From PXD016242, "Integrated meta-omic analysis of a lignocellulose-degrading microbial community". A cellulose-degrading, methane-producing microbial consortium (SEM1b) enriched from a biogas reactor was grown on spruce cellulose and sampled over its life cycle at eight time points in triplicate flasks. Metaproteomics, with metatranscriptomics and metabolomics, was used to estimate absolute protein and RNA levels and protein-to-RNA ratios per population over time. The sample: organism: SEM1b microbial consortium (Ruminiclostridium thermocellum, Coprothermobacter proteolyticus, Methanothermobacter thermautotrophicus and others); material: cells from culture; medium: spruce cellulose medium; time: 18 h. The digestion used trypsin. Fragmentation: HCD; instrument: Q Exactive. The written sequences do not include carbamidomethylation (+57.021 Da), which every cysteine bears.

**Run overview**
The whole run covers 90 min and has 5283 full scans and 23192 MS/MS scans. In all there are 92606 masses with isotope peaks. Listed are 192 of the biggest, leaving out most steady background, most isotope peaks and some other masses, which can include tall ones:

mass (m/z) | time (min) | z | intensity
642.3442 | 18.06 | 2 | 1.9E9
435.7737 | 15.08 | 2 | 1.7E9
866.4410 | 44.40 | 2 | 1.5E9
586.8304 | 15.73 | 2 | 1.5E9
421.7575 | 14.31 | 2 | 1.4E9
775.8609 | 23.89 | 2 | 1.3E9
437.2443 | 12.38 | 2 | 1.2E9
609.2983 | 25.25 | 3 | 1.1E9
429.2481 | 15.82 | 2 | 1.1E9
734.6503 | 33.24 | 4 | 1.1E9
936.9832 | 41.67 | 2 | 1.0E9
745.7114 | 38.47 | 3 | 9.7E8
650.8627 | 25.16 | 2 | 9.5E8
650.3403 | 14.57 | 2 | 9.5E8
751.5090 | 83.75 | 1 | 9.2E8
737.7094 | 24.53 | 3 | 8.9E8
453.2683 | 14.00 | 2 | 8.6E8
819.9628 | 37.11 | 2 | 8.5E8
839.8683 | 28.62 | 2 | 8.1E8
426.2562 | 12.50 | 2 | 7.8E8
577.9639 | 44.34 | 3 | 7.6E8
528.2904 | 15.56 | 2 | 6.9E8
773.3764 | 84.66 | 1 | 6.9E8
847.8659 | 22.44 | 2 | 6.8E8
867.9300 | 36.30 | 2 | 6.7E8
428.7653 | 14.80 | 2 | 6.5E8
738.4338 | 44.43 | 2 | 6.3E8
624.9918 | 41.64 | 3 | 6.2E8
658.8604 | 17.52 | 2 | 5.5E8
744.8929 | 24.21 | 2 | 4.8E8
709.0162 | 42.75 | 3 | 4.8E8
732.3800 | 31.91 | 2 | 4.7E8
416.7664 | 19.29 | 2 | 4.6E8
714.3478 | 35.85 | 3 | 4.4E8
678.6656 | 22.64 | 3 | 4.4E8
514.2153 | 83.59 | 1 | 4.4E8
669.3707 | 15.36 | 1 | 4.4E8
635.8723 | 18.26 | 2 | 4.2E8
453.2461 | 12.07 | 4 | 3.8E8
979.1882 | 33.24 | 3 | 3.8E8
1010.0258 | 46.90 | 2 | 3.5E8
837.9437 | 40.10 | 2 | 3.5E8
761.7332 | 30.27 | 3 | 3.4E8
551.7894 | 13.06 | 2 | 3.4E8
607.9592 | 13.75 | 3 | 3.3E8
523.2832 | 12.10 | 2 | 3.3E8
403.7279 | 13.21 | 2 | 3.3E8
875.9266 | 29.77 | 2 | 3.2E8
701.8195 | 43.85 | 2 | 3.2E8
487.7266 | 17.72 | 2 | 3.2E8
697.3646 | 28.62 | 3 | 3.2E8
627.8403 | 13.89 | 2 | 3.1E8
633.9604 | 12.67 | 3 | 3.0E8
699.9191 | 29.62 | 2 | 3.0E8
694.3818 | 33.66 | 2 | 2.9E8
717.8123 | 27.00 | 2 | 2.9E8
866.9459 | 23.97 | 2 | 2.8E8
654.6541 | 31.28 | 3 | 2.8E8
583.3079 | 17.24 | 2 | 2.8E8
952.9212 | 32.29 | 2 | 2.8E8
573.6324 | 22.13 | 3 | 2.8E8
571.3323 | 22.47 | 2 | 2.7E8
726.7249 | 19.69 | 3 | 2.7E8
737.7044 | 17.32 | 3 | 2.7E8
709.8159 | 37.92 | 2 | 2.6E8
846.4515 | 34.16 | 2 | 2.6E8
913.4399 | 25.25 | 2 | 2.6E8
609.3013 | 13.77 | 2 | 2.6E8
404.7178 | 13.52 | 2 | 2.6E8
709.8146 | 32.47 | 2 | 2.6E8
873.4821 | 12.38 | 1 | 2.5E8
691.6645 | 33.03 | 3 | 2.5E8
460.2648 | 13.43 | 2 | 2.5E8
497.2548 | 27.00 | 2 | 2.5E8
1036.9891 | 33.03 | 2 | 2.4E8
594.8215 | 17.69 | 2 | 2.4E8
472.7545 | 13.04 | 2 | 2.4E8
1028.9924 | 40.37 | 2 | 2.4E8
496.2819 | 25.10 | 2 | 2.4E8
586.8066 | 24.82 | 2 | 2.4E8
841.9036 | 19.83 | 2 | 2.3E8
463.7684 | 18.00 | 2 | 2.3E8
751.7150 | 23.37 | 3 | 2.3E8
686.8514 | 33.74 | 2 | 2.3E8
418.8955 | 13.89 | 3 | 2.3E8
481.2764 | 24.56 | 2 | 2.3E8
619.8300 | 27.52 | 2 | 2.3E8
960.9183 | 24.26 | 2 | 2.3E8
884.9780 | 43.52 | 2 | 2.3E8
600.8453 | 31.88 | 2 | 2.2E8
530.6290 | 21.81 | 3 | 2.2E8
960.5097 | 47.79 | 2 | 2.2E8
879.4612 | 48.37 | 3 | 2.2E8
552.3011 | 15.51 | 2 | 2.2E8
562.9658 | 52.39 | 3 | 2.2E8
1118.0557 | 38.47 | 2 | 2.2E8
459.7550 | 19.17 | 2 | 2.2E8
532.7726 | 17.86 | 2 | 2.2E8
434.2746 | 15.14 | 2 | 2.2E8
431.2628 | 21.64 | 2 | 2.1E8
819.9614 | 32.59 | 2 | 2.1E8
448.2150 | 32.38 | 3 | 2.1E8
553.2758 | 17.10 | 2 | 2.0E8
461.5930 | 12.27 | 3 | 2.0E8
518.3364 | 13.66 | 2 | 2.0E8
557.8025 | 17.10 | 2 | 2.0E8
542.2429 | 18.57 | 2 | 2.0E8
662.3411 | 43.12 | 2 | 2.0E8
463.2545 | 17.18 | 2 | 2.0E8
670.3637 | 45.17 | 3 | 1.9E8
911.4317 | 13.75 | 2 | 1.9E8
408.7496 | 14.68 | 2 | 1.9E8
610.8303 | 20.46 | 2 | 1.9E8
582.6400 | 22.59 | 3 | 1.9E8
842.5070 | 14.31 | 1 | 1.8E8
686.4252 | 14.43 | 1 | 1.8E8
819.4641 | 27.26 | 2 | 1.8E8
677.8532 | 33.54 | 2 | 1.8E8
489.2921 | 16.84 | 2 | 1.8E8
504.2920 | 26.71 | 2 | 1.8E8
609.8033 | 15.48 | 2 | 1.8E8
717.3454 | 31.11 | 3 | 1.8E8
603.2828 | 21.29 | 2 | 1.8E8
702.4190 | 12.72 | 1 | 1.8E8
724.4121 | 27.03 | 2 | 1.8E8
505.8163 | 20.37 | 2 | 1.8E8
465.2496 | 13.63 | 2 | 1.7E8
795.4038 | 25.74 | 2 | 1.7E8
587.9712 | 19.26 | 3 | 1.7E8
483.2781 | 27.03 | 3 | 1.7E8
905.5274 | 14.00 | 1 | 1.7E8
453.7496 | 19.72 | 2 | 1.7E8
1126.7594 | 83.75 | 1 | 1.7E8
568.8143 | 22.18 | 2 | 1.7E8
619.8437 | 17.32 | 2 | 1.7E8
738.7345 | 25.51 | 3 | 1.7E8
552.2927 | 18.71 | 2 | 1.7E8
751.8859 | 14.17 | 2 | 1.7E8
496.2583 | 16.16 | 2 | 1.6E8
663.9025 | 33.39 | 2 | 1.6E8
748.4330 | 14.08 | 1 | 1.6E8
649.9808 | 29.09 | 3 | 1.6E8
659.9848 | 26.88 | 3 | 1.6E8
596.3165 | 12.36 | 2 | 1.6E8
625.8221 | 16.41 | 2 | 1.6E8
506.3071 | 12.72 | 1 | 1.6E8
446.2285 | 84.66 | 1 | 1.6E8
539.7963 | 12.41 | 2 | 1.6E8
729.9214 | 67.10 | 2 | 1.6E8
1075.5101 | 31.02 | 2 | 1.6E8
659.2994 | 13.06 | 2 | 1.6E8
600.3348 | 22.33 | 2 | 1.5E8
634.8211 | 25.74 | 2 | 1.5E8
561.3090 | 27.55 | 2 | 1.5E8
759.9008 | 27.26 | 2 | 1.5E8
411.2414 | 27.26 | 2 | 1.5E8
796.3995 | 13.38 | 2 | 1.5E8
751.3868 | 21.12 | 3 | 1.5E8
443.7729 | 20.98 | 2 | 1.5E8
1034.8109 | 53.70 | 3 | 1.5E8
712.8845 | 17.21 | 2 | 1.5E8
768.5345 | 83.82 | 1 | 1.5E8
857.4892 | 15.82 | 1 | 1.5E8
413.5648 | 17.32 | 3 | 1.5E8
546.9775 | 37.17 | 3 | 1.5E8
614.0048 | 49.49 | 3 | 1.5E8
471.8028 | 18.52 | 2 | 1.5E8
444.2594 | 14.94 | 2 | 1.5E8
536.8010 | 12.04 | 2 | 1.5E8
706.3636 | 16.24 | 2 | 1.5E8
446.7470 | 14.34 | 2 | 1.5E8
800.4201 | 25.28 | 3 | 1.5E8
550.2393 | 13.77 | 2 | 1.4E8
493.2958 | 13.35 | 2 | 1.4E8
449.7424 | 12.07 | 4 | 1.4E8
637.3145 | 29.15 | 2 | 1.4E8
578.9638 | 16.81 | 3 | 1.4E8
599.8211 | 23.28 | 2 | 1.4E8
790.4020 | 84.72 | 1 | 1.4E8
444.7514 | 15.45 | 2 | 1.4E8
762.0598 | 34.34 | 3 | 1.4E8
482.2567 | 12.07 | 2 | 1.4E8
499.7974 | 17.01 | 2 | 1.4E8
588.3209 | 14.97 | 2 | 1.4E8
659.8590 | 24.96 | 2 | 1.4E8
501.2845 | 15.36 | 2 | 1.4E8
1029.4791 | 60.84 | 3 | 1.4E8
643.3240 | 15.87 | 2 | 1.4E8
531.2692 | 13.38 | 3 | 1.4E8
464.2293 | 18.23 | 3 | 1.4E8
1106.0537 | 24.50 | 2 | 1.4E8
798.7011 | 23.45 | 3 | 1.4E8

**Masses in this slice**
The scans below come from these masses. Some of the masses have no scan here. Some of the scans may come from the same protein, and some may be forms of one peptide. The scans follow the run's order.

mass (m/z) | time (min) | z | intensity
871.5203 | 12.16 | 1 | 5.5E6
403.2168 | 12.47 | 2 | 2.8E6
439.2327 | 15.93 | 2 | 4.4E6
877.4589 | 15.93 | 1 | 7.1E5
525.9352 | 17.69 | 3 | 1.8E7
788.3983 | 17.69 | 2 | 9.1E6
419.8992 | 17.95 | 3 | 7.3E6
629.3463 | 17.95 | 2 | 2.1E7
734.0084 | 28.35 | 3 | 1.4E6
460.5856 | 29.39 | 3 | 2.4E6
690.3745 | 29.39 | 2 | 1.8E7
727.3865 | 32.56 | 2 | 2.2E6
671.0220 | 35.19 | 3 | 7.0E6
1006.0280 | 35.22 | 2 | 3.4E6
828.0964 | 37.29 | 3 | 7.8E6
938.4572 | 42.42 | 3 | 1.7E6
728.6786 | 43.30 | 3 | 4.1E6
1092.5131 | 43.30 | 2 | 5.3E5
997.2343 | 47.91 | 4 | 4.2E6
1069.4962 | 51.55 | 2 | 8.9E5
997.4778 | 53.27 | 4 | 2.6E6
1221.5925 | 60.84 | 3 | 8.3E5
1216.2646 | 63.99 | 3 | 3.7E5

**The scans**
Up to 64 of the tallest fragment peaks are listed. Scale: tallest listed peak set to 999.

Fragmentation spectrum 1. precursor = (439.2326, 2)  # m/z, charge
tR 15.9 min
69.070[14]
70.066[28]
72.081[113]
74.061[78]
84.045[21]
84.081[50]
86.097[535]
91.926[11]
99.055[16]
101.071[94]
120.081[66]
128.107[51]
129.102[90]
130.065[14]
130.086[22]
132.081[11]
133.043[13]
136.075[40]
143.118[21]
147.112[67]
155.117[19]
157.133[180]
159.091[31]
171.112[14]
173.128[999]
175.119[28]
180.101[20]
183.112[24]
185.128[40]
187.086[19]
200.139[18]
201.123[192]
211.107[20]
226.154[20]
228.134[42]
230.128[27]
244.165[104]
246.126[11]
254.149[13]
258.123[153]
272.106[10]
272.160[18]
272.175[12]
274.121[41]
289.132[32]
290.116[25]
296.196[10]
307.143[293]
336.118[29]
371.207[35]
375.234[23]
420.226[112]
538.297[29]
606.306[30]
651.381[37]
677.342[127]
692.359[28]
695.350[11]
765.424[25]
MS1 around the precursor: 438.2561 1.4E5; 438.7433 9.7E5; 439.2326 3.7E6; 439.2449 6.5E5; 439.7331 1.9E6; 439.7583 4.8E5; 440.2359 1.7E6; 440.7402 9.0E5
Possible peptides: {"TVAWICK": 0.99}
Source protein: Asparagine--tRNA ligase (asnS, B5Y849, Coprothermobacter proteolyticus)
Ion assignments: 72.081 [imm V] | 74.061 [a1] | 84.081 [imm K-NH3] | 86.097 [imm L/I] | 129.102 [y1-H2O] | 130.086 [y1-NH3] | 133.043 [imm C(cam)] | 143.118 [internal-VA-CO] | 147.112 [y1] | 159.091 [imm W] | 171.112 [internal-VA] | 173.128 [a2] | 183.112 [b2-H2O] | 201.123 [b2] | 230.128 [internal-AW-CO] | 244.165 [a3] | 246.126 [internal-IC-CO] | 254.149 [b3-H2O] | 258.123 [internal-AW] | 272.160 [b3] | 274.121 [internal-IC] | 289.132 [y2-H2O] | 290.116 [y2-NH3] | 307.143 [y2] | 371.207 [internal-AWI] | 420.226 [y3] | 606.306 [y4] | 677.342 [y5]

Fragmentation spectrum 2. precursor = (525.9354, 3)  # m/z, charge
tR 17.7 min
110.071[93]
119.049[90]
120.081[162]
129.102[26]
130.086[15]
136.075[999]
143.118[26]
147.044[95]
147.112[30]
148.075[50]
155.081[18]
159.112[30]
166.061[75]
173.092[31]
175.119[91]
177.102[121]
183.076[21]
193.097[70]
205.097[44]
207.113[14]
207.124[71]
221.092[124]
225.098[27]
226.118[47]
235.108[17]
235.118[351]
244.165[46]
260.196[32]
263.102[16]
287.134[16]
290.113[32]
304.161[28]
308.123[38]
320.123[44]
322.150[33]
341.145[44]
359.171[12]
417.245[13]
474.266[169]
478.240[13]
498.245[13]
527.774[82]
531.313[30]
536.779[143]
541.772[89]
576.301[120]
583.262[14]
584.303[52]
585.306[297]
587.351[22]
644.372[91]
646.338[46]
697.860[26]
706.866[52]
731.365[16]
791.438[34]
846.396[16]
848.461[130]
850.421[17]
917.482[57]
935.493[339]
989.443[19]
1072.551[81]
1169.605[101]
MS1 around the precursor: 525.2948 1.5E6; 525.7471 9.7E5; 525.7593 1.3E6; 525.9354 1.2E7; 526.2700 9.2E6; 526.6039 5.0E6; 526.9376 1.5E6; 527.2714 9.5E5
Possible peptides: {"YGSVPHSGFGIGLER": 0.99}
Source protein: Asparagine--tRNA ligase (asnS, B5Y849, Coprothermobacter proteolyticus)
Ion assignments: 110.071 [imm H] | 120.081 [imm F] | 136.075 [imm Y] | 175.119 [y1] | 177.102 [internal-GF-CO] | 193.097 [a2] | 205.097 [internal-GF] | 207.124 [internal-PH-CO] | 221.092 [b2] | 225.098 [internal-HS] | 235.118 [internal-PH] | 287.134 [y2-NH3] | 290.113 [b3-H2O] | 304.161 [y2] | 308.123 [b3] | 322.150 [internal-PHS] | 417.245 [y3] | 474.266 [y4] | 527.774 [y10-H2O++] | 536.779 [y10++] | 576.301 [y11-H2O++] | 583.262 [internal-PHSGFG] | 585.306 [y11++] | 587.351 [y5] | 644.372 [y6] | 697.860 [y14-H2O++] | 706.866 [y14++] | 791.438 [y7] | 848.461 [y8] | 917.482 [y9-H2O] | 935.493 [y9] | 989.443 [b10] | 1072.551 [y10] | 1169.605 [y11]

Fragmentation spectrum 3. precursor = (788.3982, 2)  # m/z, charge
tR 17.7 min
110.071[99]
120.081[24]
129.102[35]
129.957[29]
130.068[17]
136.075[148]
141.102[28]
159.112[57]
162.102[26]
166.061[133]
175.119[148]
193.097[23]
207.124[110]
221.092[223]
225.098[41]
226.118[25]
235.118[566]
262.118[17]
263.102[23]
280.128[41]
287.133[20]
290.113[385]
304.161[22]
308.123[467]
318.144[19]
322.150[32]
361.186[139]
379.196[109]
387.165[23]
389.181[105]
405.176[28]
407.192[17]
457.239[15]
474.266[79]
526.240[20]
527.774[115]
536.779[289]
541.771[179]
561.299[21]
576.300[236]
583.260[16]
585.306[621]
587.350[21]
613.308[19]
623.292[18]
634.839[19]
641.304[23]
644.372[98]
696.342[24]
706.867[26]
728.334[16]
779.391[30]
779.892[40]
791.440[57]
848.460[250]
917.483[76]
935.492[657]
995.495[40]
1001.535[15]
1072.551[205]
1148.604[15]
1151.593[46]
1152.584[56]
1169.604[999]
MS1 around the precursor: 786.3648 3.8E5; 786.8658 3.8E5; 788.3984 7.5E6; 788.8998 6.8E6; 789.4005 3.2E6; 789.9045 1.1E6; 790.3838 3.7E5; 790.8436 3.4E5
The same neutral mass as scan 2, in a different charge state and at about the same time. The peaks in common include that scan's y7, y8, y9, y10, y10++, y11, y11++ and y14++.
Possible peptides: {"YGSVPHSGFGIGLER": 0.99}
Source protein: Asparagine--tRNA ligase (asnS, B5Y849, Coprothermobacter proteolyticus)
Ion assignments: 110.071 [imm H] | 120.081 [imm F] | 136.075 [imm Y] | 175.119 [y1] | 193.097 [a2] | 207.124 [internal-PH-CO] | 221.092 [b2] | 225.098 [internal-HS] | 235.118 [internal-PH] | 262.118 [internal-GFG] | 280.128 [a3] | 287.133 [y2-NH3] | 290.113 [b3-H2O] | 304.161 [y2] | 308.123 [b3] | 322.150 [internal-PHS] | 379.196 [a4] | 389.181 [b4-H2O] | 407.192 [b4] | 457.239 [y4-NH3] | 474.266 [y4] | 526.240 [internal-PHSGF] | 527.774 [y10-H2O++] | 536.779 [y10++] | 576.300 [y11-H2O++] | 583.260 [internal-PHSGFG] | 585.306 [y11++] | 587.350 [y5] | 613.308 [a6] | 623.292 [b6-H2O] | 634.839 [y12++] | 641.304 [b6] | 644.372 [y6] | 706.867 [y14++] | 728.334 [b7] | 779.391 [precursor-H2O++] | 779.892 [precursor-H2O++ 13C] | 791.440 [y7] | 848.460 [y8] | 917.483 [y9-H2O] | 935.492 [y9] | 1072.551 [y10] | 1151.593 [y11-H2O] | 1152.584 [y11-NH3] | 1169.604 [y11]

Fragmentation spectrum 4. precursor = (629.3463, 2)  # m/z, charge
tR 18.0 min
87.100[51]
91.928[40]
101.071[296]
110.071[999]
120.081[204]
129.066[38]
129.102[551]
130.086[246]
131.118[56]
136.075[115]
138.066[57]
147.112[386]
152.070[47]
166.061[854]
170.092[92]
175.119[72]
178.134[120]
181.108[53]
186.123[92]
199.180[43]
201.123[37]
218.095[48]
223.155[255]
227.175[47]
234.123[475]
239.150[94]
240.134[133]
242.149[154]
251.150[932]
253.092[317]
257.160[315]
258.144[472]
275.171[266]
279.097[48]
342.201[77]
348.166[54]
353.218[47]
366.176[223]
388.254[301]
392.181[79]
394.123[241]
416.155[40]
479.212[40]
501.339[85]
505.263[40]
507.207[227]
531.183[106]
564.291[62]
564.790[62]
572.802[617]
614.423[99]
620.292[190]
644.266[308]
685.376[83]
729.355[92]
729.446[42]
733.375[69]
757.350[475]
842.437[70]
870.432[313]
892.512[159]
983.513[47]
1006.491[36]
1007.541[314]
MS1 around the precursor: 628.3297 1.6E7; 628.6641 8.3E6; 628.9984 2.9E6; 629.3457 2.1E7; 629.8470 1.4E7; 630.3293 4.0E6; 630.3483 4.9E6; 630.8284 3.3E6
Possible peptides: {"IHDYDLLLQK": 0.99}
Source protein: Asparagine--tRNA ligase (asnS, B5Y849, Coprothermobacter proteolyticus)
Ion assignments: 101.071 [imm Q] | 110.071 [imm H] | 129.102 [y1-H2O] | 130.086 [y1-NH3] | 136.075 [imm Y] | 147.112 [y1] | 199.180 [internal-LL-CO] | 223.155 [a2] | 227.175 [internal-LL] | 242.149 [internal-LQ] | 251.150 [b2] | 253.092 [internal-HD] | 257.160 [y2-H2O] | 258.144 [y2-NH3] | 275.171 [y2] | 279.097 [internal-DY] | 342.201 [internal-DLL] | 348.166 [b3-H2O] | 366.176 [b3] | 388.254 [y3] | 392.181 [internal-YDL] | 394.123 [internal-DYD] | 416.155 [internal-HDY] | 501.339 [y4] | 505.263 [internal-YDLL] | 507.207 [internal-DYDL] | 531.183 [internal-HDYD] | 564.291 [y9-NH3++] | 564.790 [y9-NH3++ 13C] | 572.802 [y9++] | 614.423 [y5] | 644.266 [b5] | 729.355 [a6] | 729.446 [y6] | 757.350 [b6] | 842.437 [a7] | 870.432 [b7] | 892.512 [y7] | 983.513 [b8] | 1007.541 [y8]

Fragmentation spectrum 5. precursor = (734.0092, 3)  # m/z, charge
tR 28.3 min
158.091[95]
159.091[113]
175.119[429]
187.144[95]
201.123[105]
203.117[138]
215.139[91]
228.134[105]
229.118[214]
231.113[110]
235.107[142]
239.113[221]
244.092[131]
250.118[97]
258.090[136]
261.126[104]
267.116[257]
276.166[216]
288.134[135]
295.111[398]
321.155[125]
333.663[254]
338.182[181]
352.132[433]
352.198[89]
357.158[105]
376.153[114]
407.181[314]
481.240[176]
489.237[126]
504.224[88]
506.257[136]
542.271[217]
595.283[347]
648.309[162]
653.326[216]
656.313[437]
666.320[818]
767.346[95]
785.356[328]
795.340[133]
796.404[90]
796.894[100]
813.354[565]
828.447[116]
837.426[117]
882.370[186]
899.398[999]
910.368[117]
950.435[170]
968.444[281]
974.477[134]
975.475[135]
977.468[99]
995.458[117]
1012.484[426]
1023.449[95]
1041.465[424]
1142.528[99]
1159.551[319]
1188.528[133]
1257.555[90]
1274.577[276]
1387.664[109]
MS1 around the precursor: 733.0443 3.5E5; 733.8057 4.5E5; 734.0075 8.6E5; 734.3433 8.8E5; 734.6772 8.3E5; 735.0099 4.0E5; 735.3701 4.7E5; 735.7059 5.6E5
Possible peptides: {"HTIENAM(ox)IDFLNENGFYR": 0.99}
Source protein: Asparagine--tRNA ligase (asnS, B5Y849, Coprothermobacter proteolyticus)
Ion assignments: 158.091 [y1-NH3] | 175.119 [y1] | 187.144 [internal-TI-CO] | 201.123 [internal-ID-CO] | 215.139 [internal-TI] | 228.134 [internal-LN] | 229.118 [internal-ID] | 239.113 [b2] | 244.092 [internal-EN] | 261.126 [internal-M(ox)I] | 321.155 [y2-NH3] | 333.663 [b6++] | 338.182 [y2] | 352.198 [b3] | 376.153 [internal-M(ox)ID] | 407.181 [b7++] | 481.240 [b4] | 542.271 [y4] | 595.283 [b5] | 648.309 [b6-H2O] | 656.313 [y5] | 666.320 [b6] | 767.346 [y6-H2O] | 785.356 [y6] | 795.340 [b7-H2O] | 813.354 [b7] | 882.370 [y7-NH3] | 899.398 [y7] | 977.468 [b9-CH4SO] | 995.458 [y8-NH3] | 1012.484 [y8] | 1023.449 [b9-H2O] | 1041.465 [b9] | 1142.528 [y9-NH3] | 1159.551 [y9] | 1188.528 [b10] | 1257.555 [y10-NH3] | 1274.577 [y10] | 1387.664 [y11]

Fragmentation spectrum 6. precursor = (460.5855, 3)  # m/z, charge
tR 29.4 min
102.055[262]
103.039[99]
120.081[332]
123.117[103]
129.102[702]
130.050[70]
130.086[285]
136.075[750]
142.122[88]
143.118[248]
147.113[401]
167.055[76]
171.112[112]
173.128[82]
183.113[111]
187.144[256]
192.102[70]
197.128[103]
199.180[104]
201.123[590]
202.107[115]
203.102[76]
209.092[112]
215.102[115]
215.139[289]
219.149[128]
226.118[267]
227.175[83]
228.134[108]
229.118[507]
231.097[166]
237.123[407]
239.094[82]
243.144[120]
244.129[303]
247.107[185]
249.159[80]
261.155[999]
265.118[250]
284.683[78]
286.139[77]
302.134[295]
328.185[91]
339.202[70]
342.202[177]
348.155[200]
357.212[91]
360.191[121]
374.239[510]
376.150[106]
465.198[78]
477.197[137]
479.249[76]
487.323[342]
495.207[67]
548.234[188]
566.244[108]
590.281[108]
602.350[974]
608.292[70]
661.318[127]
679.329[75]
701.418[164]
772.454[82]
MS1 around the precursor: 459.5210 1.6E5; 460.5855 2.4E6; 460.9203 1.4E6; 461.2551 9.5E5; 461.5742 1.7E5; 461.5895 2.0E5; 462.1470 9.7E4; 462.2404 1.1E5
Possible peptides: {"ITYTEAVDLLNK": 0.99}
Source protein: Asparagine--tRNA ligase (asnS, B5Y849, Coprothermobacter proteolyticus)
Ion assignments: 102.055 [imm E] | 129.102 [y1-H2O] | 130.086 [y1-NH3] | 136.075 [imm Y] | 143.118 [internal-AV-CO] | 147.113 [y1] | 171.112 [internal-AV] | 187.144 [a2] | 197.128 [b2-H2O] | 199.180 [internal-LL-CO] | 201.123 [internal-DL-CO] | 203.102 [internal-TE-CO] | 215.102 [internal-VD] | 215.139 [b2] | 227.175 [internal-LL] | 228.134 [internal-LN] | 229.118 [internal-DL] | 231.097 [internal-TE] | 237.123 [internal-TY-CO] | 243.144 [y2-H2O] | 244.129 [y2-NH3] | 247.107 [internal-TY-H2O] | 261.155 [y2] | 265.118 [internal-TY] | 286.139 [internal-AVD] | 302.134 [internal-TEA] | 328.185 [internal-VDL] | 342.202 [internal-DLL] | 357.212 [y3-NH3] | 360.191 [b3-H2O] | 374.239 [y3] | 465.198 [internal-YTEA] | 479.249 [b4] | 487.323 [y4] | 495.207 [internal-TYTE] | 590.281 [b5-H2O] | 602.350 [y5] | 608.292 [b5] | 661.318 [b6-H2O] | 679.329 [b6] | 701.418 [y6] | 772.454 [y7]

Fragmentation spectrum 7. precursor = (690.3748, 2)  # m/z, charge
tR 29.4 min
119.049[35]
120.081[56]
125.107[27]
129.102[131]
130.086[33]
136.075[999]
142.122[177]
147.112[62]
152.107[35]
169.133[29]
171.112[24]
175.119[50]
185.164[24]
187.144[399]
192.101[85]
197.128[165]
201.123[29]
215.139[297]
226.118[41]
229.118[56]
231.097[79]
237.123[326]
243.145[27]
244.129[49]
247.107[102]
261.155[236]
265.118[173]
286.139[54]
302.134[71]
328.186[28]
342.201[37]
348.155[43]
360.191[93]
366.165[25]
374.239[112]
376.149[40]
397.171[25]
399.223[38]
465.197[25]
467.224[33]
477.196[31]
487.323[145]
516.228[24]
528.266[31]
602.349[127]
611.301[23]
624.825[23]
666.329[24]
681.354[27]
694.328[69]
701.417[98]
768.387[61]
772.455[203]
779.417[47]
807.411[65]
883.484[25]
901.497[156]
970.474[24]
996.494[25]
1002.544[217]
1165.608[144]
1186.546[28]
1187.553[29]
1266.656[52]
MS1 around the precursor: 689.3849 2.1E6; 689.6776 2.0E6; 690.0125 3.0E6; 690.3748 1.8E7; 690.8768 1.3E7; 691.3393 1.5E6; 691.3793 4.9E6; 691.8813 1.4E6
The same neutral mass as scan 6, at another charge and at about the same time. Shared peaks include that scan's b2, y1, y2, y3, y4, y5, y6 and y7.
Possible peptides: {"ITYTEAVDLLNK": 0.99}
Source protein: Asparagine--tRNA ligase (asnS, B5Y849, Coprothermobacter proteolyticus)
Ion assignments: 129.102 [y1-H2O] | 130.086 [y1-NH3] | 136.075 [imm Y] | 147.112 [y1] | 171.112 [internal-AV] | 187.144 [a2] | 197.128 [b2-H2O] | 201.123 [internal-DL-CO] | 215.139 [b2] | 229.118 [internal-DL] | 231.097 [internal-TE] | 237.123 [internal-TY-CO] | 243.145 [y2-H2O] | 244.129 [y2-NH3] | 247.107 [internal-TY-H2O] | 261.155 [y2] | 265.118 [internal-TY] | 286.139 [internal-AVD] | 302.134 [internal-TEA] | 328.186 [internal-VDL] | 342.201 [internal-DLL] | 348.155 [internal-TYT-H2O] | 360.191 [b3-H2O] | 366.165 [internal-TYT] | 374.239 [y3] | 399.223 [internal-AVDL] | 465.197 [internal-YTEA] | 487.323 [y4] | 602.349 [y5] | 624.825 [y11-H2O++] | 701.417 [y6] | 772.455 [y7] | 883.484 [y8-H2O] | 901.497 [y8] | 1002.544 [y9] | 1165.608 [y10] | 1266.656 [y11]

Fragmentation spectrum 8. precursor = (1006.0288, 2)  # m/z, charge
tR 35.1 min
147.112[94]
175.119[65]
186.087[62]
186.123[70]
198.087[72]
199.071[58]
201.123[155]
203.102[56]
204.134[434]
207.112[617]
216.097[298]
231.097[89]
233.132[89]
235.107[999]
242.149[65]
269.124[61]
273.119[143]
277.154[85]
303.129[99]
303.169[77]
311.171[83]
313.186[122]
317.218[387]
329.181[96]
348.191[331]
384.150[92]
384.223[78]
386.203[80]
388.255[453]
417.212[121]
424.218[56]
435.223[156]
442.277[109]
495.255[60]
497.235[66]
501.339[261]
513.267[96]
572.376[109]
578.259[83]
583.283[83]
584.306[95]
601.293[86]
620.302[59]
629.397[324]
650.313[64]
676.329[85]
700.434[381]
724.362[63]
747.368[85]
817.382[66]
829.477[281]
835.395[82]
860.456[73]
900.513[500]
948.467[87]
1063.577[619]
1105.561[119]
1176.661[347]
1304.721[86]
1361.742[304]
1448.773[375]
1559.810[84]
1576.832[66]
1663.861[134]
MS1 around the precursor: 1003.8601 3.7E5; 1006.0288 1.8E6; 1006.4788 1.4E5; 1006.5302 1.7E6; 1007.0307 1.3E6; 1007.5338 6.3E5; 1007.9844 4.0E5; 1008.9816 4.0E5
Possible peptides: {"AYLSQSGQLYAEAGALALGK": 0.99}
Source protein: Asparagine--tRNA ligase (asnS, B5Y849, Coprothermobacter proteolyticus)
Ion assignments: 147.112 [y1] | 186.087 [internal-GQ] | 186.123 [y2-H2O] | 198.087 [internal-SQ-H2O] | 201.123 [internal-LS] | 204.134 [y2] | 207.112 [a2] | 216.097 [internal-SQ] | 235.107 [b2] | 242.149 [internal-QL] | 273.119 [internal-QSG] | 277.154 [internal-YL] | 303.129 [internal-SQS] | 311.171 [internal-LSQ-H2O] | 313.186 [internal-AGAL] | 317.218 [y3] | 329.181 [internal-LSQ] | 348.191 [b3] | 386.203 [internal-SGQL] | 388.255 [y4] | 417.212 [b4-H2O] | 435.223 [b4] | 501.339 [y5] | 572.376 [y6] | 629.397 [y7] | 650.313 [b6] | 700.434 [y8] | 817.382 [b8-H2O] | 829.477 [y9] | 835.395 [b8] | 900.513 [y10] | 1063.577 [y11] | 1176.661 [y12] | 1304.721 [y13] | 1361.742 [y14] | 1448.773 [y15] | 1559.810 [y16-NH3] | 1576.832 [y16] | 1663.861 [y17]

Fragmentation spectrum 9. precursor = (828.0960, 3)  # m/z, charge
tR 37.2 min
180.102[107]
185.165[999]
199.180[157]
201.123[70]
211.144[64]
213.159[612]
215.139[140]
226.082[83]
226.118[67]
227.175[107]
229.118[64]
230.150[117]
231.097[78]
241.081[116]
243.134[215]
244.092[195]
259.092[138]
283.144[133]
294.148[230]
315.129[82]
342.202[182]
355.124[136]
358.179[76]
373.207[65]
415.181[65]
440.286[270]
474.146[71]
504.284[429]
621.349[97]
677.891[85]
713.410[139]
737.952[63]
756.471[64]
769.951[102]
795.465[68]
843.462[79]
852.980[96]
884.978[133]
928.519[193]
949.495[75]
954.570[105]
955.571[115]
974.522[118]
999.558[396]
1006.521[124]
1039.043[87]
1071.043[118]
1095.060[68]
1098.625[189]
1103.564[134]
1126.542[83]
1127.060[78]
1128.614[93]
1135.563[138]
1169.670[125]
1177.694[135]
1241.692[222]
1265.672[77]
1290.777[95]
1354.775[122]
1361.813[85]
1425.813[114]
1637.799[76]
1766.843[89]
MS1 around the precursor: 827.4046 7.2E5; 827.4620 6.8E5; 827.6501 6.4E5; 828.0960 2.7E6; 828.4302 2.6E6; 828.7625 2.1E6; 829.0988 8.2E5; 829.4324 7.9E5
Possible peptides: {"VLEENEDDLAILERPLEPLM(ox)K": 0.99}
Source protein: Asparagine--tRNA ligase (asnS, B5Y849, Coprothermobacter proteolyticus)
Ion assignments: 185.165 [a2] | 199.180 [internal-IL-CO] | 201.123 [internal-DL-CO] | 211.144 [internal-PL] | 213.159 [b2] | 215.139 [internal-LE-CO] | 226.082 [internal-EN-H2O] | 227.175 [internal-IL] | 229.118 [internal-DL] | 230.150 [y2-CH4SO] | 231.097 [internal-EE-CO] | 241.081 [internal-EE-H2O] | 243.134 [internal-LE] | 244.092 [internal-EN] | 259.092 [internal-EE] | 294.148 [y2] | 342.202 [b3] | 358.179 [internal-PLM(ox)] | 415.181 [internal-DDLA] | 440.286 [y4-CH4SO] | 474.146 [internal-NEDD] | 504.284 [y4] | 621.349 [y10++] | 677.891 [y11++] | 713.410 [y12++] | 737.952 [y13-CH4SO++] | 769.951 [y13++] | 843.462 [y7] | 852.980 [y15-CH4SO++] | 884.978 [y15++] | 949.495 [y16++] | 974.522 [y17-CH4SO++] | 999.558 [y8] | 1006.521 [y17++] | 1039.043 [y18-CH4SO++] | 1071.043 [y18++] | 1095.060 [b19++] | 1103.564 [y19-CH4SO++] | 1127.060 [y19-NH3++] | 1128.614 [y9] | 1135.563 [y19++] | 1177.694 [y10-CH4SO] | 1241.692 [y10] | 1290.777 [y11-CH4SO] | 1354.775 [y11] | 1361.813 [y12-CH4SO] | 1425.813 [y12]

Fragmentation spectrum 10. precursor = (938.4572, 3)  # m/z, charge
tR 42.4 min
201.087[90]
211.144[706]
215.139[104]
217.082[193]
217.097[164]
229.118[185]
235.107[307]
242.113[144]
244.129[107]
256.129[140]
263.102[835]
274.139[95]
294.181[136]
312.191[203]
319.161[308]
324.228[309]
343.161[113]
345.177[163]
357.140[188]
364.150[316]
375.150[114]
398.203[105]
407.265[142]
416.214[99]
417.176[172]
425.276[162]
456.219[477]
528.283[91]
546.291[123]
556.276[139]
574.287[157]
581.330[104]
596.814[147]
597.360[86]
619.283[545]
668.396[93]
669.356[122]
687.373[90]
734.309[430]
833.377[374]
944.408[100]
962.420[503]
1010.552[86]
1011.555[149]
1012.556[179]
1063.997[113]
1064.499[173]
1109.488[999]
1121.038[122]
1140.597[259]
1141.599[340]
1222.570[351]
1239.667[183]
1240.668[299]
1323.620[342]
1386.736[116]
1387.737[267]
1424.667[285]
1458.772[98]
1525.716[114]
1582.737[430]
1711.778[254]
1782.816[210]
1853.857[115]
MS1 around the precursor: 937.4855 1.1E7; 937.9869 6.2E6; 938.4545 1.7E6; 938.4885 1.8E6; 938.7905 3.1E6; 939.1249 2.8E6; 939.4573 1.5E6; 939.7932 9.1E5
Possible peptides: {"FDTPIITTAAAEGTTTLFEVDYHGDK": 0.99}
Source protein: Asparagine--tRNA ligase (asnS, B5Y849, Coprothermobacter proteolyticus)
Ion assignments: 201.087 [internal-AE] | 211.144 [internal-PI] | 215.139 [internal-IT] | 217.082 [internal-DT] | 229.118 [internal-EV] | 235.107 [a2] | 244.129 [y2-H2O] | 256.129 [internal-TTA-H2O] | 263.102 [b2] | 274.139 [internal-TTA] | 294.181 [internal-TPI-H2O] | 312.191 [internal-TPI] | 319.161 [y3] | 324.228 [internal-PII] | 343.161 [internal-AAAE] | 345.177 [internal-TTAA] | 364.150 [b3] | 425.276 [internal-TPII] | 456.219 [y4] | 546.291 [a5] | 556.276 [b5-H2O] | 574.287 [b5] | 597.360 [internal-PIITTA] | 619.283 [y5] | 669.356 [b6-H2O] | 687.373 [b6] | 734.309 [y6] | 833.377 [y7] | 944.408 [y8-H2O] | 962.420 [y8] | 1063.997 [y20++] | 1064.499 [y20++ 13C] | 1109.488 [y9] | 1222.570 [y10] | 1323.620 [y11] | 1424.667 [y12] | 1525.716 [y13] | 1582.737 [y14] | 1711.778 [y15] | 1782.816 [y16] | 1853.857 [y17]

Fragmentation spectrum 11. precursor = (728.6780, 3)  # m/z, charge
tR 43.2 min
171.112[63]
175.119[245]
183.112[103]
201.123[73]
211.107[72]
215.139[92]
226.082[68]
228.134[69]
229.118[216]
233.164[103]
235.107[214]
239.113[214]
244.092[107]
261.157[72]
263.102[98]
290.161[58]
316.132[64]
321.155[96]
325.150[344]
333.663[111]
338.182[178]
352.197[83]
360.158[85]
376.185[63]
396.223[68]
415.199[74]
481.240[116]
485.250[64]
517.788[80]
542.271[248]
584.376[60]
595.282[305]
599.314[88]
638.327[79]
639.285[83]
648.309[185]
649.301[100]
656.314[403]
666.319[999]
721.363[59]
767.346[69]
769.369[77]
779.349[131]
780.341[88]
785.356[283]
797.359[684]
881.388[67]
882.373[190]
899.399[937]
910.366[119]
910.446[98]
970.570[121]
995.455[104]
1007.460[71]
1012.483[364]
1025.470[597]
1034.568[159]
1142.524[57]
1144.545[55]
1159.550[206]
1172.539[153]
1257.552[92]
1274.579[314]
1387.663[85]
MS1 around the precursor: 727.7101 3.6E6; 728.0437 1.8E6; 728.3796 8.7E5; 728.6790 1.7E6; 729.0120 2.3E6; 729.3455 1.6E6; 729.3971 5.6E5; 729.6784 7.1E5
Relative to scan 5, the neutral mass is about 15.99 Da lighter. Recurring here: scan 5's y4, y5, y6, y7, y8, y9, y10 and y11. Moved by the same mass: scan 5's b7 to 797.359, b9 to 1025.470, b10 to 1172.539.
Possible peptides: {"HTIENAMIDFLNENGFYR": 0.99}
Source protein: Asparagine--tRNA ligase (asnS, B5Y849, Coprothermobacter proteolyticus)
Ion assignments: 175.119 [y1] | 201.123 [internal-ID-CO] | 215.139 [internal-TI] | 226.082 [internal-EN-H2O] | 228.134 [internal-LN] | 229.118 [internal-ID] | 233.164 [internal-FL-CO] | 235.107 [internal-DF-CO] | 239.113 [b2] | 244.092 [internal-EN] | 261.157 [internal-FL] | 263.102 [internal-DF] | 321.155 [y2-NH3] | 325.150 [b6-NH3++] | 333.663 [b6++] | 338.182 [y2] | 352.197 [b3] | 360.158 [internal-MID] | 376.185 [internal-IDF] | 481.240 [b4] | 485.250 [y3] | 542.271 [y4] | 595.282 [b5] | 638.327 [a6] | 639.285 [y5-NH3] | 648.309 [b6-H2O] | 656.314 [y5] | 666.319 [b6] | 767.346 [y6-H2O] | 769.369 [a7] | 779.349 [b7-H2O] | 780.341 [b7-NH3] | 785.356 [y6] | 797.359 [b7] | 881.388 [y7-H2O] | 882.373 [y7-NH3] | 899.399 [y7] | 910.446 [b8] | 995.455 [y8-NH3] | 1007.460 [b9-H2O] | 1012.483 [y8] | 1025.470 [b9] | 1142.524 [y9-NH3] | 1144.545 [a10] | 1159.550 [y9] | 1172.539 [b10] | 1257.552 [y10-NH3] | 1274.579 [y10] | 1387.663 [y11]

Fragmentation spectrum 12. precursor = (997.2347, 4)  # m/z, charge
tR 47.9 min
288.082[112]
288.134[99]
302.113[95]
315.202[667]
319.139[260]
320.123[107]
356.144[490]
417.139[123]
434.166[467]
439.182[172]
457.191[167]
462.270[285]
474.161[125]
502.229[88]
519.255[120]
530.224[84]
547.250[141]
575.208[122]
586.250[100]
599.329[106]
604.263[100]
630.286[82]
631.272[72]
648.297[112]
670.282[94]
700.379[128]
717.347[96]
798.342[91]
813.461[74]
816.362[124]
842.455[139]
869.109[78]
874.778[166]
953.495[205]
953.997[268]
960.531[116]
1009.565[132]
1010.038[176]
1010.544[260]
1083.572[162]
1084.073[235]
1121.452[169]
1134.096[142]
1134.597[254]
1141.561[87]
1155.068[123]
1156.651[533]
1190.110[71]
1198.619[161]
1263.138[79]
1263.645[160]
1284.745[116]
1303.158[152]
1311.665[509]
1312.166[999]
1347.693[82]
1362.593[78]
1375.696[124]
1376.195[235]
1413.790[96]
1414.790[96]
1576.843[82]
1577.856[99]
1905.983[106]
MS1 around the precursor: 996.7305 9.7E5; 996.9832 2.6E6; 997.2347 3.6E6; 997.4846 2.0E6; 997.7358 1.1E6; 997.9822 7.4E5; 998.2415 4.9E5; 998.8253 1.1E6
Possible peptides: {"NGFDITWGDDLGAPEETFLSNQYEKPVFLTHFPAK with an M+2 precursor": 0.99}
Source protein: Asparagine--tRNA ligase (asnS, B5Y849, Coprothermobacter proteolyticus)
Ion assignments: 288.082 [internal-GDD] | 288.134 [internal-TW] | 302.113 [b3-NH3] | 315.202 [y3] | 319.139 [b3] | 320.123 [internal-GFD] | 356.144 [internal-PEE] | 417.139 [b4-NH3] | 434.166 [b4] | 457.191 [internal-PEET] | 462.270 [y4] | 474.161 [internal-WGDD] | 519.255 [a5] | 530.224 [b5-NH3] | 547.250 [b5] | 599.329 [y5] | 604.263 [internal-PEETF] | 630.286 [b6-H2O] | 631.272 [b6-NH3] | 648.297 [b6] | 700.379 [y6] | 717.347 [internal-PEETFL] | 813.461 [y7] | 816.362 [b7-H2O] | 874.778 [y22+++] | 953.495 [y16++] | 953.997 [y16++ 13C] | 960.531 [y8] | 1010.038 [y17++] | 1010.544 [y17++ 13C] | 1083.572 [y18++] | 1084.073 [y18++ 13C] | 1121.452 [b10] | 1134.096 [y19++] | 1134.597 [y19++ 13C] | 1156.651 [y10] | 1190.110 [y20-NH3++] | 1198.619 [y20++] | 1263.138 [y21++] | 1263.645 [y21++ 13C] | 1284.745 [y11] | 1303.158 [y22-NH3++] | 1311.665 [y22++] | 1312.166 [y22++ 13C] | 1362.593 [b13] | 1375.696 [y24++] | 1376.195 [y24++ 13C] | 1413.790 [y12] | 1414.790 [y12 13C] | 1576.843 [y13] | 1577.856 [y13 13C] | 1905.983 [y16]

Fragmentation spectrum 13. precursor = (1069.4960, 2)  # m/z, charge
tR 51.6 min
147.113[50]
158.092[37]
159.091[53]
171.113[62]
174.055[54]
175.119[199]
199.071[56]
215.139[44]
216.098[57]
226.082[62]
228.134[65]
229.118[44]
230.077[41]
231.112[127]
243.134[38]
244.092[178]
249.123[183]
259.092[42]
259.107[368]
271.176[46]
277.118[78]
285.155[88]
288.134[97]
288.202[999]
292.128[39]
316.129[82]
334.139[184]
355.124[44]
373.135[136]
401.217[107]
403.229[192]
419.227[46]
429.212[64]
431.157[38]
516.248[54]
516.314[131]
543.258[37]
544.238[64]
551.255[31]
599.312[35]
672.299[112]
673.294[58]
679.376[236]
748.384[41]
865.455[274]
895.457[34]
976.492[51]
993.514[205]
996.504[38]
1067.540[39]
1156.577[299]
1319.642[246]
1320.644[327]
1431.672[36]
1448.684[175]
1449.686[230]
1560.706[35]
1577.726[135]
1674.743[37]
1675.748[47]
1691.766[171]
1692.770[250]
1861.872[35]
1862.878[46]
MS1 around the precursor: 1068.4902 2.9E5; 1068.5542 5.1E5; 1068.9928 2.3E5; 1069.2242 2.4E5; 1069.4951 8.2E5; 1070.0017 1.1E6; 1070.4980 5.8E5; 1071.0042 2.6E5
Possible peptides: {"EFGLNEEYYQWYLDLR": 0.99}
Source protein: Asparagine--tRNA ligase (asnS, B5Y849, Coprothermobacter proteolyticus)
Ion assignments: 158.092 [y1-NH3] | 159.091 [imm W] | 171.113 [internal-GL] | 175.119 [y1] | 216.098 [internal-NE-CO] | 226.082 [internal-NE-H2O] | 228.134 [internal-LN] | 229.118 [internal-LD] | 244.092 [internal-NE] | 249.123 [a2] | 259.092 [internal-EE] | 259.107 [b2-H2O] | 271.176 [y2-NH3] | 277.118 [b2] | 285.155 [internal-GLN] | 288.202 [y2] | 292.128 [internal-YQ] | 316.129 [b3-H2O] | 334.139 [b3] | 355.124 [internal-NEE-H2O] | 373.135 [internal-NEE] | 403.229 [y3] | 429.212 [b4-H2O] | 516.314 [y4] | 543.258 [b5-H2O] | 544.238 [b5-NH3] | 672.299 [b6-H2O] | 679.376 [y5] | 865.455 [y6] | 976.492 [y7-NH3] | 993.514 [y7] | 1156.577 [y8] | 1319.642 [y9] | 1320.644 [y9 13C] | 1448.684 [y10] | 1449.686 [y10 13C] | 1560.706 [y11-NH3] | 1577.726 [y11] | 1674.743 [y12-NH3] | 1675.748 [y12-NH3 13C] | 1691.766 [y12] | 1692.770 [y12 13C] | 1861.872 [y14] | 1862.878 [y14 13C]

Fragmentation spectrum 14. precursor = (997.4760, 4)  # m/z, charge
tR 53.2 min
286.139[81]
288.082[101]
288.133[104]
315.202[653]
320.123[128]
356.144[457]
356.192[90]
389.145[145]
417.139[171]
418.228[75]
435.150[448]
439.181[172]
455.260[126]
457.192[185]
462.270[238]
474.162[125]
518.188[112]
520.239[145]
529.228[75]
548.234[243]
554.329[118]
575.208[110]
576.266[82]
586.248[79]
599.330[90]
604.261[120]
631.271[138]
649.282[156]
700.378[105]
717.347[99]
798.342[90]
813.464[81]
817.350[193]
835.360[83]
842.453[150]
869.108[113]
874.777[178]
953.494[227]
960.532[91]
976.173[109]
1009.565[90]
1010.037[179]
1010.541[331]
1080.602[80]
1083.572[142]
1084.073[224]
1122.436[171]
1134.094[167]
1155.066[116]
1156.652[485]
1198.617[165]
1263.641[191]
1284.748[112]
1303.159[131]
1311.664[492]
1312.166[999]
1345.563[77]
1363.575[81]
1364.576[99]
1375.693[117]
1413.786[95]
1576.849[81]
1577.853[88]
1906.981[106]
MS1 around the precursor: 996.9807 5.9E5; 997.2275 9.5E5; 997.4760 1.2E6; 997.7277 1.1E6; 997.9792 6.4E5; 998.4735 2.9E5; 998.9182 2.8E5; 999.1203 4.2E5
Possible peptides: {"N(deam)GFDITWGDDLGAPEETFLSNQYEKPVFLTHFPAK with an M+2 precursor": 0.90}
Source protein: Asparagine--tRNA ligase (asnS, B5Y849, Coprothermobacter proteolyticus)
Ion assignments: 286.139 [internal-DLG] | 288.082 [internal-GDD] | 288.133 [internal-TW] | 315.202 [y3] | 320.123 [b3] | 356.144 [internal-PEE] | 417.139 [b4-H2O] | 435.150 [b4] | 457.192 [internal-PEET] | 462.270 [y4] | 474.162 [internal-WGDD] | 520.239 [a5] | 548.234 [b5] | 599.330 [y5] | 604.261 [internal-PEETF] | 631.271 [b6-H2O] | 649.282 [b6] | 700.378 [y6] | 717.347 [internal-PEETFL] | 813.464 [y7] | 817.350 [b7-H2O] | 835.360 [b7] | 874.777 [y22+++] | 953.494 [y16++] | 960.532 [y8] | 1010.037 [y17++] | 1010.541 [y17++ 13C] | 1083.572 [y18++] | 1084.073 [y18++ 13C] | 1122.436 [b10] | 1134.094 [y19++] | 1156.652 [y10] | 1198.617 [y20++] | 1284.748 [y11] | 1303.159 [y22-NH3++] | 1311.664 [y22++] | 1312.166 [y22++ 13C] | 1345.563 [b13-H2O] | 1363.575 [b13] | 1364.576 [b13 13C] | 1375.693 [y24++] | 1413.786 [y12] | 1576.849 [y13] | 1577.853 [y13 13C]

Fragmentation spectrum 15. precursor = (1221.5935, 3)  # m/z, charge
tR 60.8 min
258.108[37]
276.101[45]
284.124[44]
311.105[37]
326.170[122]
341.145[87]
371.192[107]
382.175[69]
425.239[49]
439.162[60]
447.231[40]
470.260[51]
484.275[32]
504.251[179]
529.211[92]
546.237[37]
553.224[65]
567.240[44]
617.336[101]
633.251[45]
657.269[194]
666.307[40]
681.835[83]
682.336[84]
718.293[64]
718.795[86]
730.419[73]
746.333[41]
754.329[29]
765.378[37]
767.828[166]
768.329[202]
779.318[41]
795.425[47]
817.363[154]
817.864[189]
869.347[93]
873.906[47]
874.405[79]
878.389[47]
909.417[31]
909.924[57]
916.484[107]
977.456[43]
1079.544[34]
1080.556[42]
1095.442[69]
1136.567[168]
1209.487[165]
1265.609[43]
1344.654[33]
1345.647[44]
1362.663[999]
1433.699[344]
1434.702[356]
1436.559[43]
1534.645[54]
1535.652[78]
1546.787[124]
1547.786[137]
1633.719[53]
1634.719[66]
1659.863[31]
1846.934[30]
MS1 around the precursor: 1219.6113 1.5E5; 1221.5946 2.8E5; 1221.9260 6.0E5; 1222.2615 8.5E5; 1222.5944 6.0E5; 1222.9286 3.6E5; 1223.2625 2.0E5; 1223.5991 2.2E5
Possible peptides: {"AFYM(ox)QPDPENPEVVLAADLLAPEGYGEIIGGSQR": 0.99}
Source protein: Asparagine--tRNA ligase (asnS, B5Y849, Coprothermobacter proteolyticus)
Ion assignments: 258.108 [internal-AAD] | 276.101 [internal-M(ox)Q] | 284.124 [internal-PEG] | 311.105 [internal-YM(ox)] | 326.170 [internal-PEV] | 341.145 [internal-QPD] | 371.192 [internal-LAAD] | 382.175 [b3] | 425.239 [internal-PEVV] | 439.162 [internal-YM(ox)Q] | 447.231 [y4] | 504.251 [y5] | 529.211 [b4] | 553.224 [internal-PDPEN] | 567.240 [internal-PENPE] | 617.336 [y6] | 633.251 [internal-PEGYGE] | 657.269 [b5] | 666.307 [internal-PENPEV] | 681.835 [y13++] | 682.336 [y13++ 13C] | 730.419 [y7] | 754.329 [b6] | 765.378 [y15-NH3++] | 869.347 [b7] | 916.484 [y9] | 1079.544 [y10] | 1080.556 [y10 13C] | 1095.442 [b9] | 1136.567 [y11] | 1209.487 [b10] | 1265.609 [y12] | 1344.654 [y13-H2O] | 1345.647 [y13-NH3] | 1362.663 [y13] | 1433.699 [y14] | 1434.702 [y14 13C] | 1534.645 [b13] | 1535.652 [b13 13C] | 1546.787 [y15] | 1547.786 [y15 13C] | 1633.719 [b14] | 1634.719 [b14 13C] | 1659.863 [y16]

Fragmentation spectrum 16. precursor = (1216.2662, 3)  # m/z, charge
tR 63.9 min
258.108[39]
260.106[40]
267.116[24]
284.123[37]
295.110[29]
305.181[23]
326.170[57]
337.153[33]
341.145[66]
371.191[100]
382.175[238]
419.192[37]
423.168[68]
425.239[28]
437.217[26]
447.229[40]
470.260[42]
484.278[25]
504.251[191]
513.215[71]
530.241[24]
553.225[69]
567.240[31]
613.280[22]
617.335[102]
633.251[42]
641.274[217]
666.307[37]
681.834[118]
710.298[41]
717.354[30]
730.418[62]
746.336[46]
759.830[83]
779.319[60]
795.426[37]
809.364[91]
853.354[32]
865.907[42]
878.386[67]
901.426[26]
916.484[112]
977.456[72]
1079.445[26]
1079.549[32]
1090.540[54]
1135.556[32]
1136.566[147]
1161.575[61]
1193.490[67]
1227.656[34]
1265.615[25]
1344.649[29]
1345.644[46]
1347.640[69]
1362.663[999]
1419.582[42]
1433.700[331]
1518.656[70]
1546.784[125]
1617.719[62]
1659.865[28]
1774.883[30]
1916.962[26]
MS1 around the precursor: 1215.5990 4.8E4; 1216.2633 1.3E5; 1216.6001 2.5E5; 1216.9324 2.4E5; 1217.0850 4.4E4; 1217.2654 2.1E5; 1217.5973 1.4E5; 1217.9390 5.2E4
Against scan 15, this peptide measures about 15.98 Da lighter. Recurring here: that scan's y10, y11, y12, y13, y13++, y14, y15 and y16. Moved by the same mass: that scan's b5 to 641.274, b7 to 853.354, b9 to 1079.445, b10 to 1193.490, b13 to 1518.656.
Possible peptides: {"AFYMQPDPENPEVVLAADLLAPEGYGEIIGGSQR": 0.99}
Source protein: Asparagine--tRNA ligase (asnS, B5Y849, Coprothermobacter proteolyticus)
Ion assignments: 258.108 [internal-AAD] | 260.106 [internal-MQ] | 267.116 [internal-YM-CO] | 284.123 [internal-PEG] | 295.110 [internal-YM] | 326.170 [internal-PEV] | 341.145 [internal-QPD] | 371.191 [internal-LAAD] | 382.175 [b3] | 423.168 [internal-YMQ] | 425.239 [internal-PEVV] | 447.229 [y4] | 504.251 [y5] | 513.215 [b4] | 553.225 [internal-PDPEN] | 567.240 [internal-PENPE] | 613.280 [a5] | 617.335 [y6] | 633.251 [internal-PEGYGE] | 641.274 [b5] | 666.307 [internal-PENPEV] | 681.834 [y13++] | 717.354 [y14++] | 730.418 [y7] | 853.354 [b7] | 916.484 [y9] | 1079.445 [b9] | 1079.549 [y10] | 1136.566 [y11] | 1193.490 [b10] | 1227.656 [y24++] | 1265.615 [y12] | 1344.649 [y13-H2O] | 1345.644 [y13-NH3] | 1362.663 [y13] | 1419.582 [b12] | 1433.700 [y14] | 1518.656 [b13] | 1546.784 [y15] | 1617.719 [b14] | 1659.865 [y16] | 1774.883 [y17] | 1916.962 [y19]

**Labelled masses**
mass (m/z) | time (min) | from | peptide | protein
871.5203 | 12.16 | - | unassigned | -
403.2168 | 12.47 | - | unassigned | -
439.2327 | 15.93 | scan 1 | TVAWICK | asnS
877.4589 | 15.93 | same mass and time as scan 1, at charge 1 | TVAWICK | asnS
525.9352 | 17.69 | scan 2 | YGSVPHSGFGIGLER | asnS
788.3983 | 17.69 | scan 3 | YGSVPHSGFGIGLER | asnS
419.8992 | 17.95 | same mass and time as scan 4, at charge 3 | IHDYDLLLQK | asnS
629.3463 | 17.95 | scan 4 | IHDYDLLLQK | asnS
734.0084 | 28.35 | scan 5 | HTIENAM(ox)IDFLNENGFYR | asnS
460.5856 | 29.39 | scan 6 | ITYTEAVDLLNK | asnS
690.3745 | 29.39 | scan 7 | ITYTEAVDLLNK | asnS
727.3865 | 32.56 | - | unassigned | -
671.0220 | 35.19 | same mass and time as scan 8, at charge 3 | AYLSQSGQLYAEAGALALGK | asnS
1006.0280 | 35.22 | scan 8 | AYLSQSGQLYAEAGALALGK | asnS
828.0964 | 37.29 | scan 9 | VLEENEDDLAILERPLEPLM(ox)K | asnS
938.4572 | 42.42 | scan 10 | FDTPIITTAAAEGTTTLFEVDYHGDK | asnS
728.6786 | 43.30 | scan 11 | HTIENAMIDFLNENGFYR | asnS
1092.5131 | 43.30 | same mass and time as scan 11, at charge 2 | HTIENAMIDFLNENGFYR | asnS
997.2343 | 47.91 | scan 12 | NGFDITWGDDLGAPEETFLSNQYEKPVFLTHFPAK with an M+2 precursor | asnS
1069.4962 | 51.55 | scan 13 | EFGLNEEYYQWYLDLR | asnS
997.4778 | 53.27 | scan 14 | N(deam)GFDITWGDDLGAPEETFLSNQYEKPVFLTHFPAK with an M+2 precursor | asnS
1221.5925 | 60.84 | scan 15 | AFYM(ox)QPDPENPEVVLAADLLAPEGYGEIIGGSQR | asnS
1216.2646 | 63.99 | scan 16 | AFYMQPDPENPEVVLAADLLAPEGYGEIIGGSQR | asnS

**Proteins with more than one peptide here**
- Scans 1, 2, 3, 4, 5, 6, 7, 8, 9, 10, 11, 12, 13, 14, 15 and 16: 11 peptides of Asparagine--tRNA ligase (asnS, B5Y849, Coprothermobacter proteolyticus). These scans cover residues 133-196, 248-268, 276-322, 325-368, 371-386 and 388-409 of its 428 residues.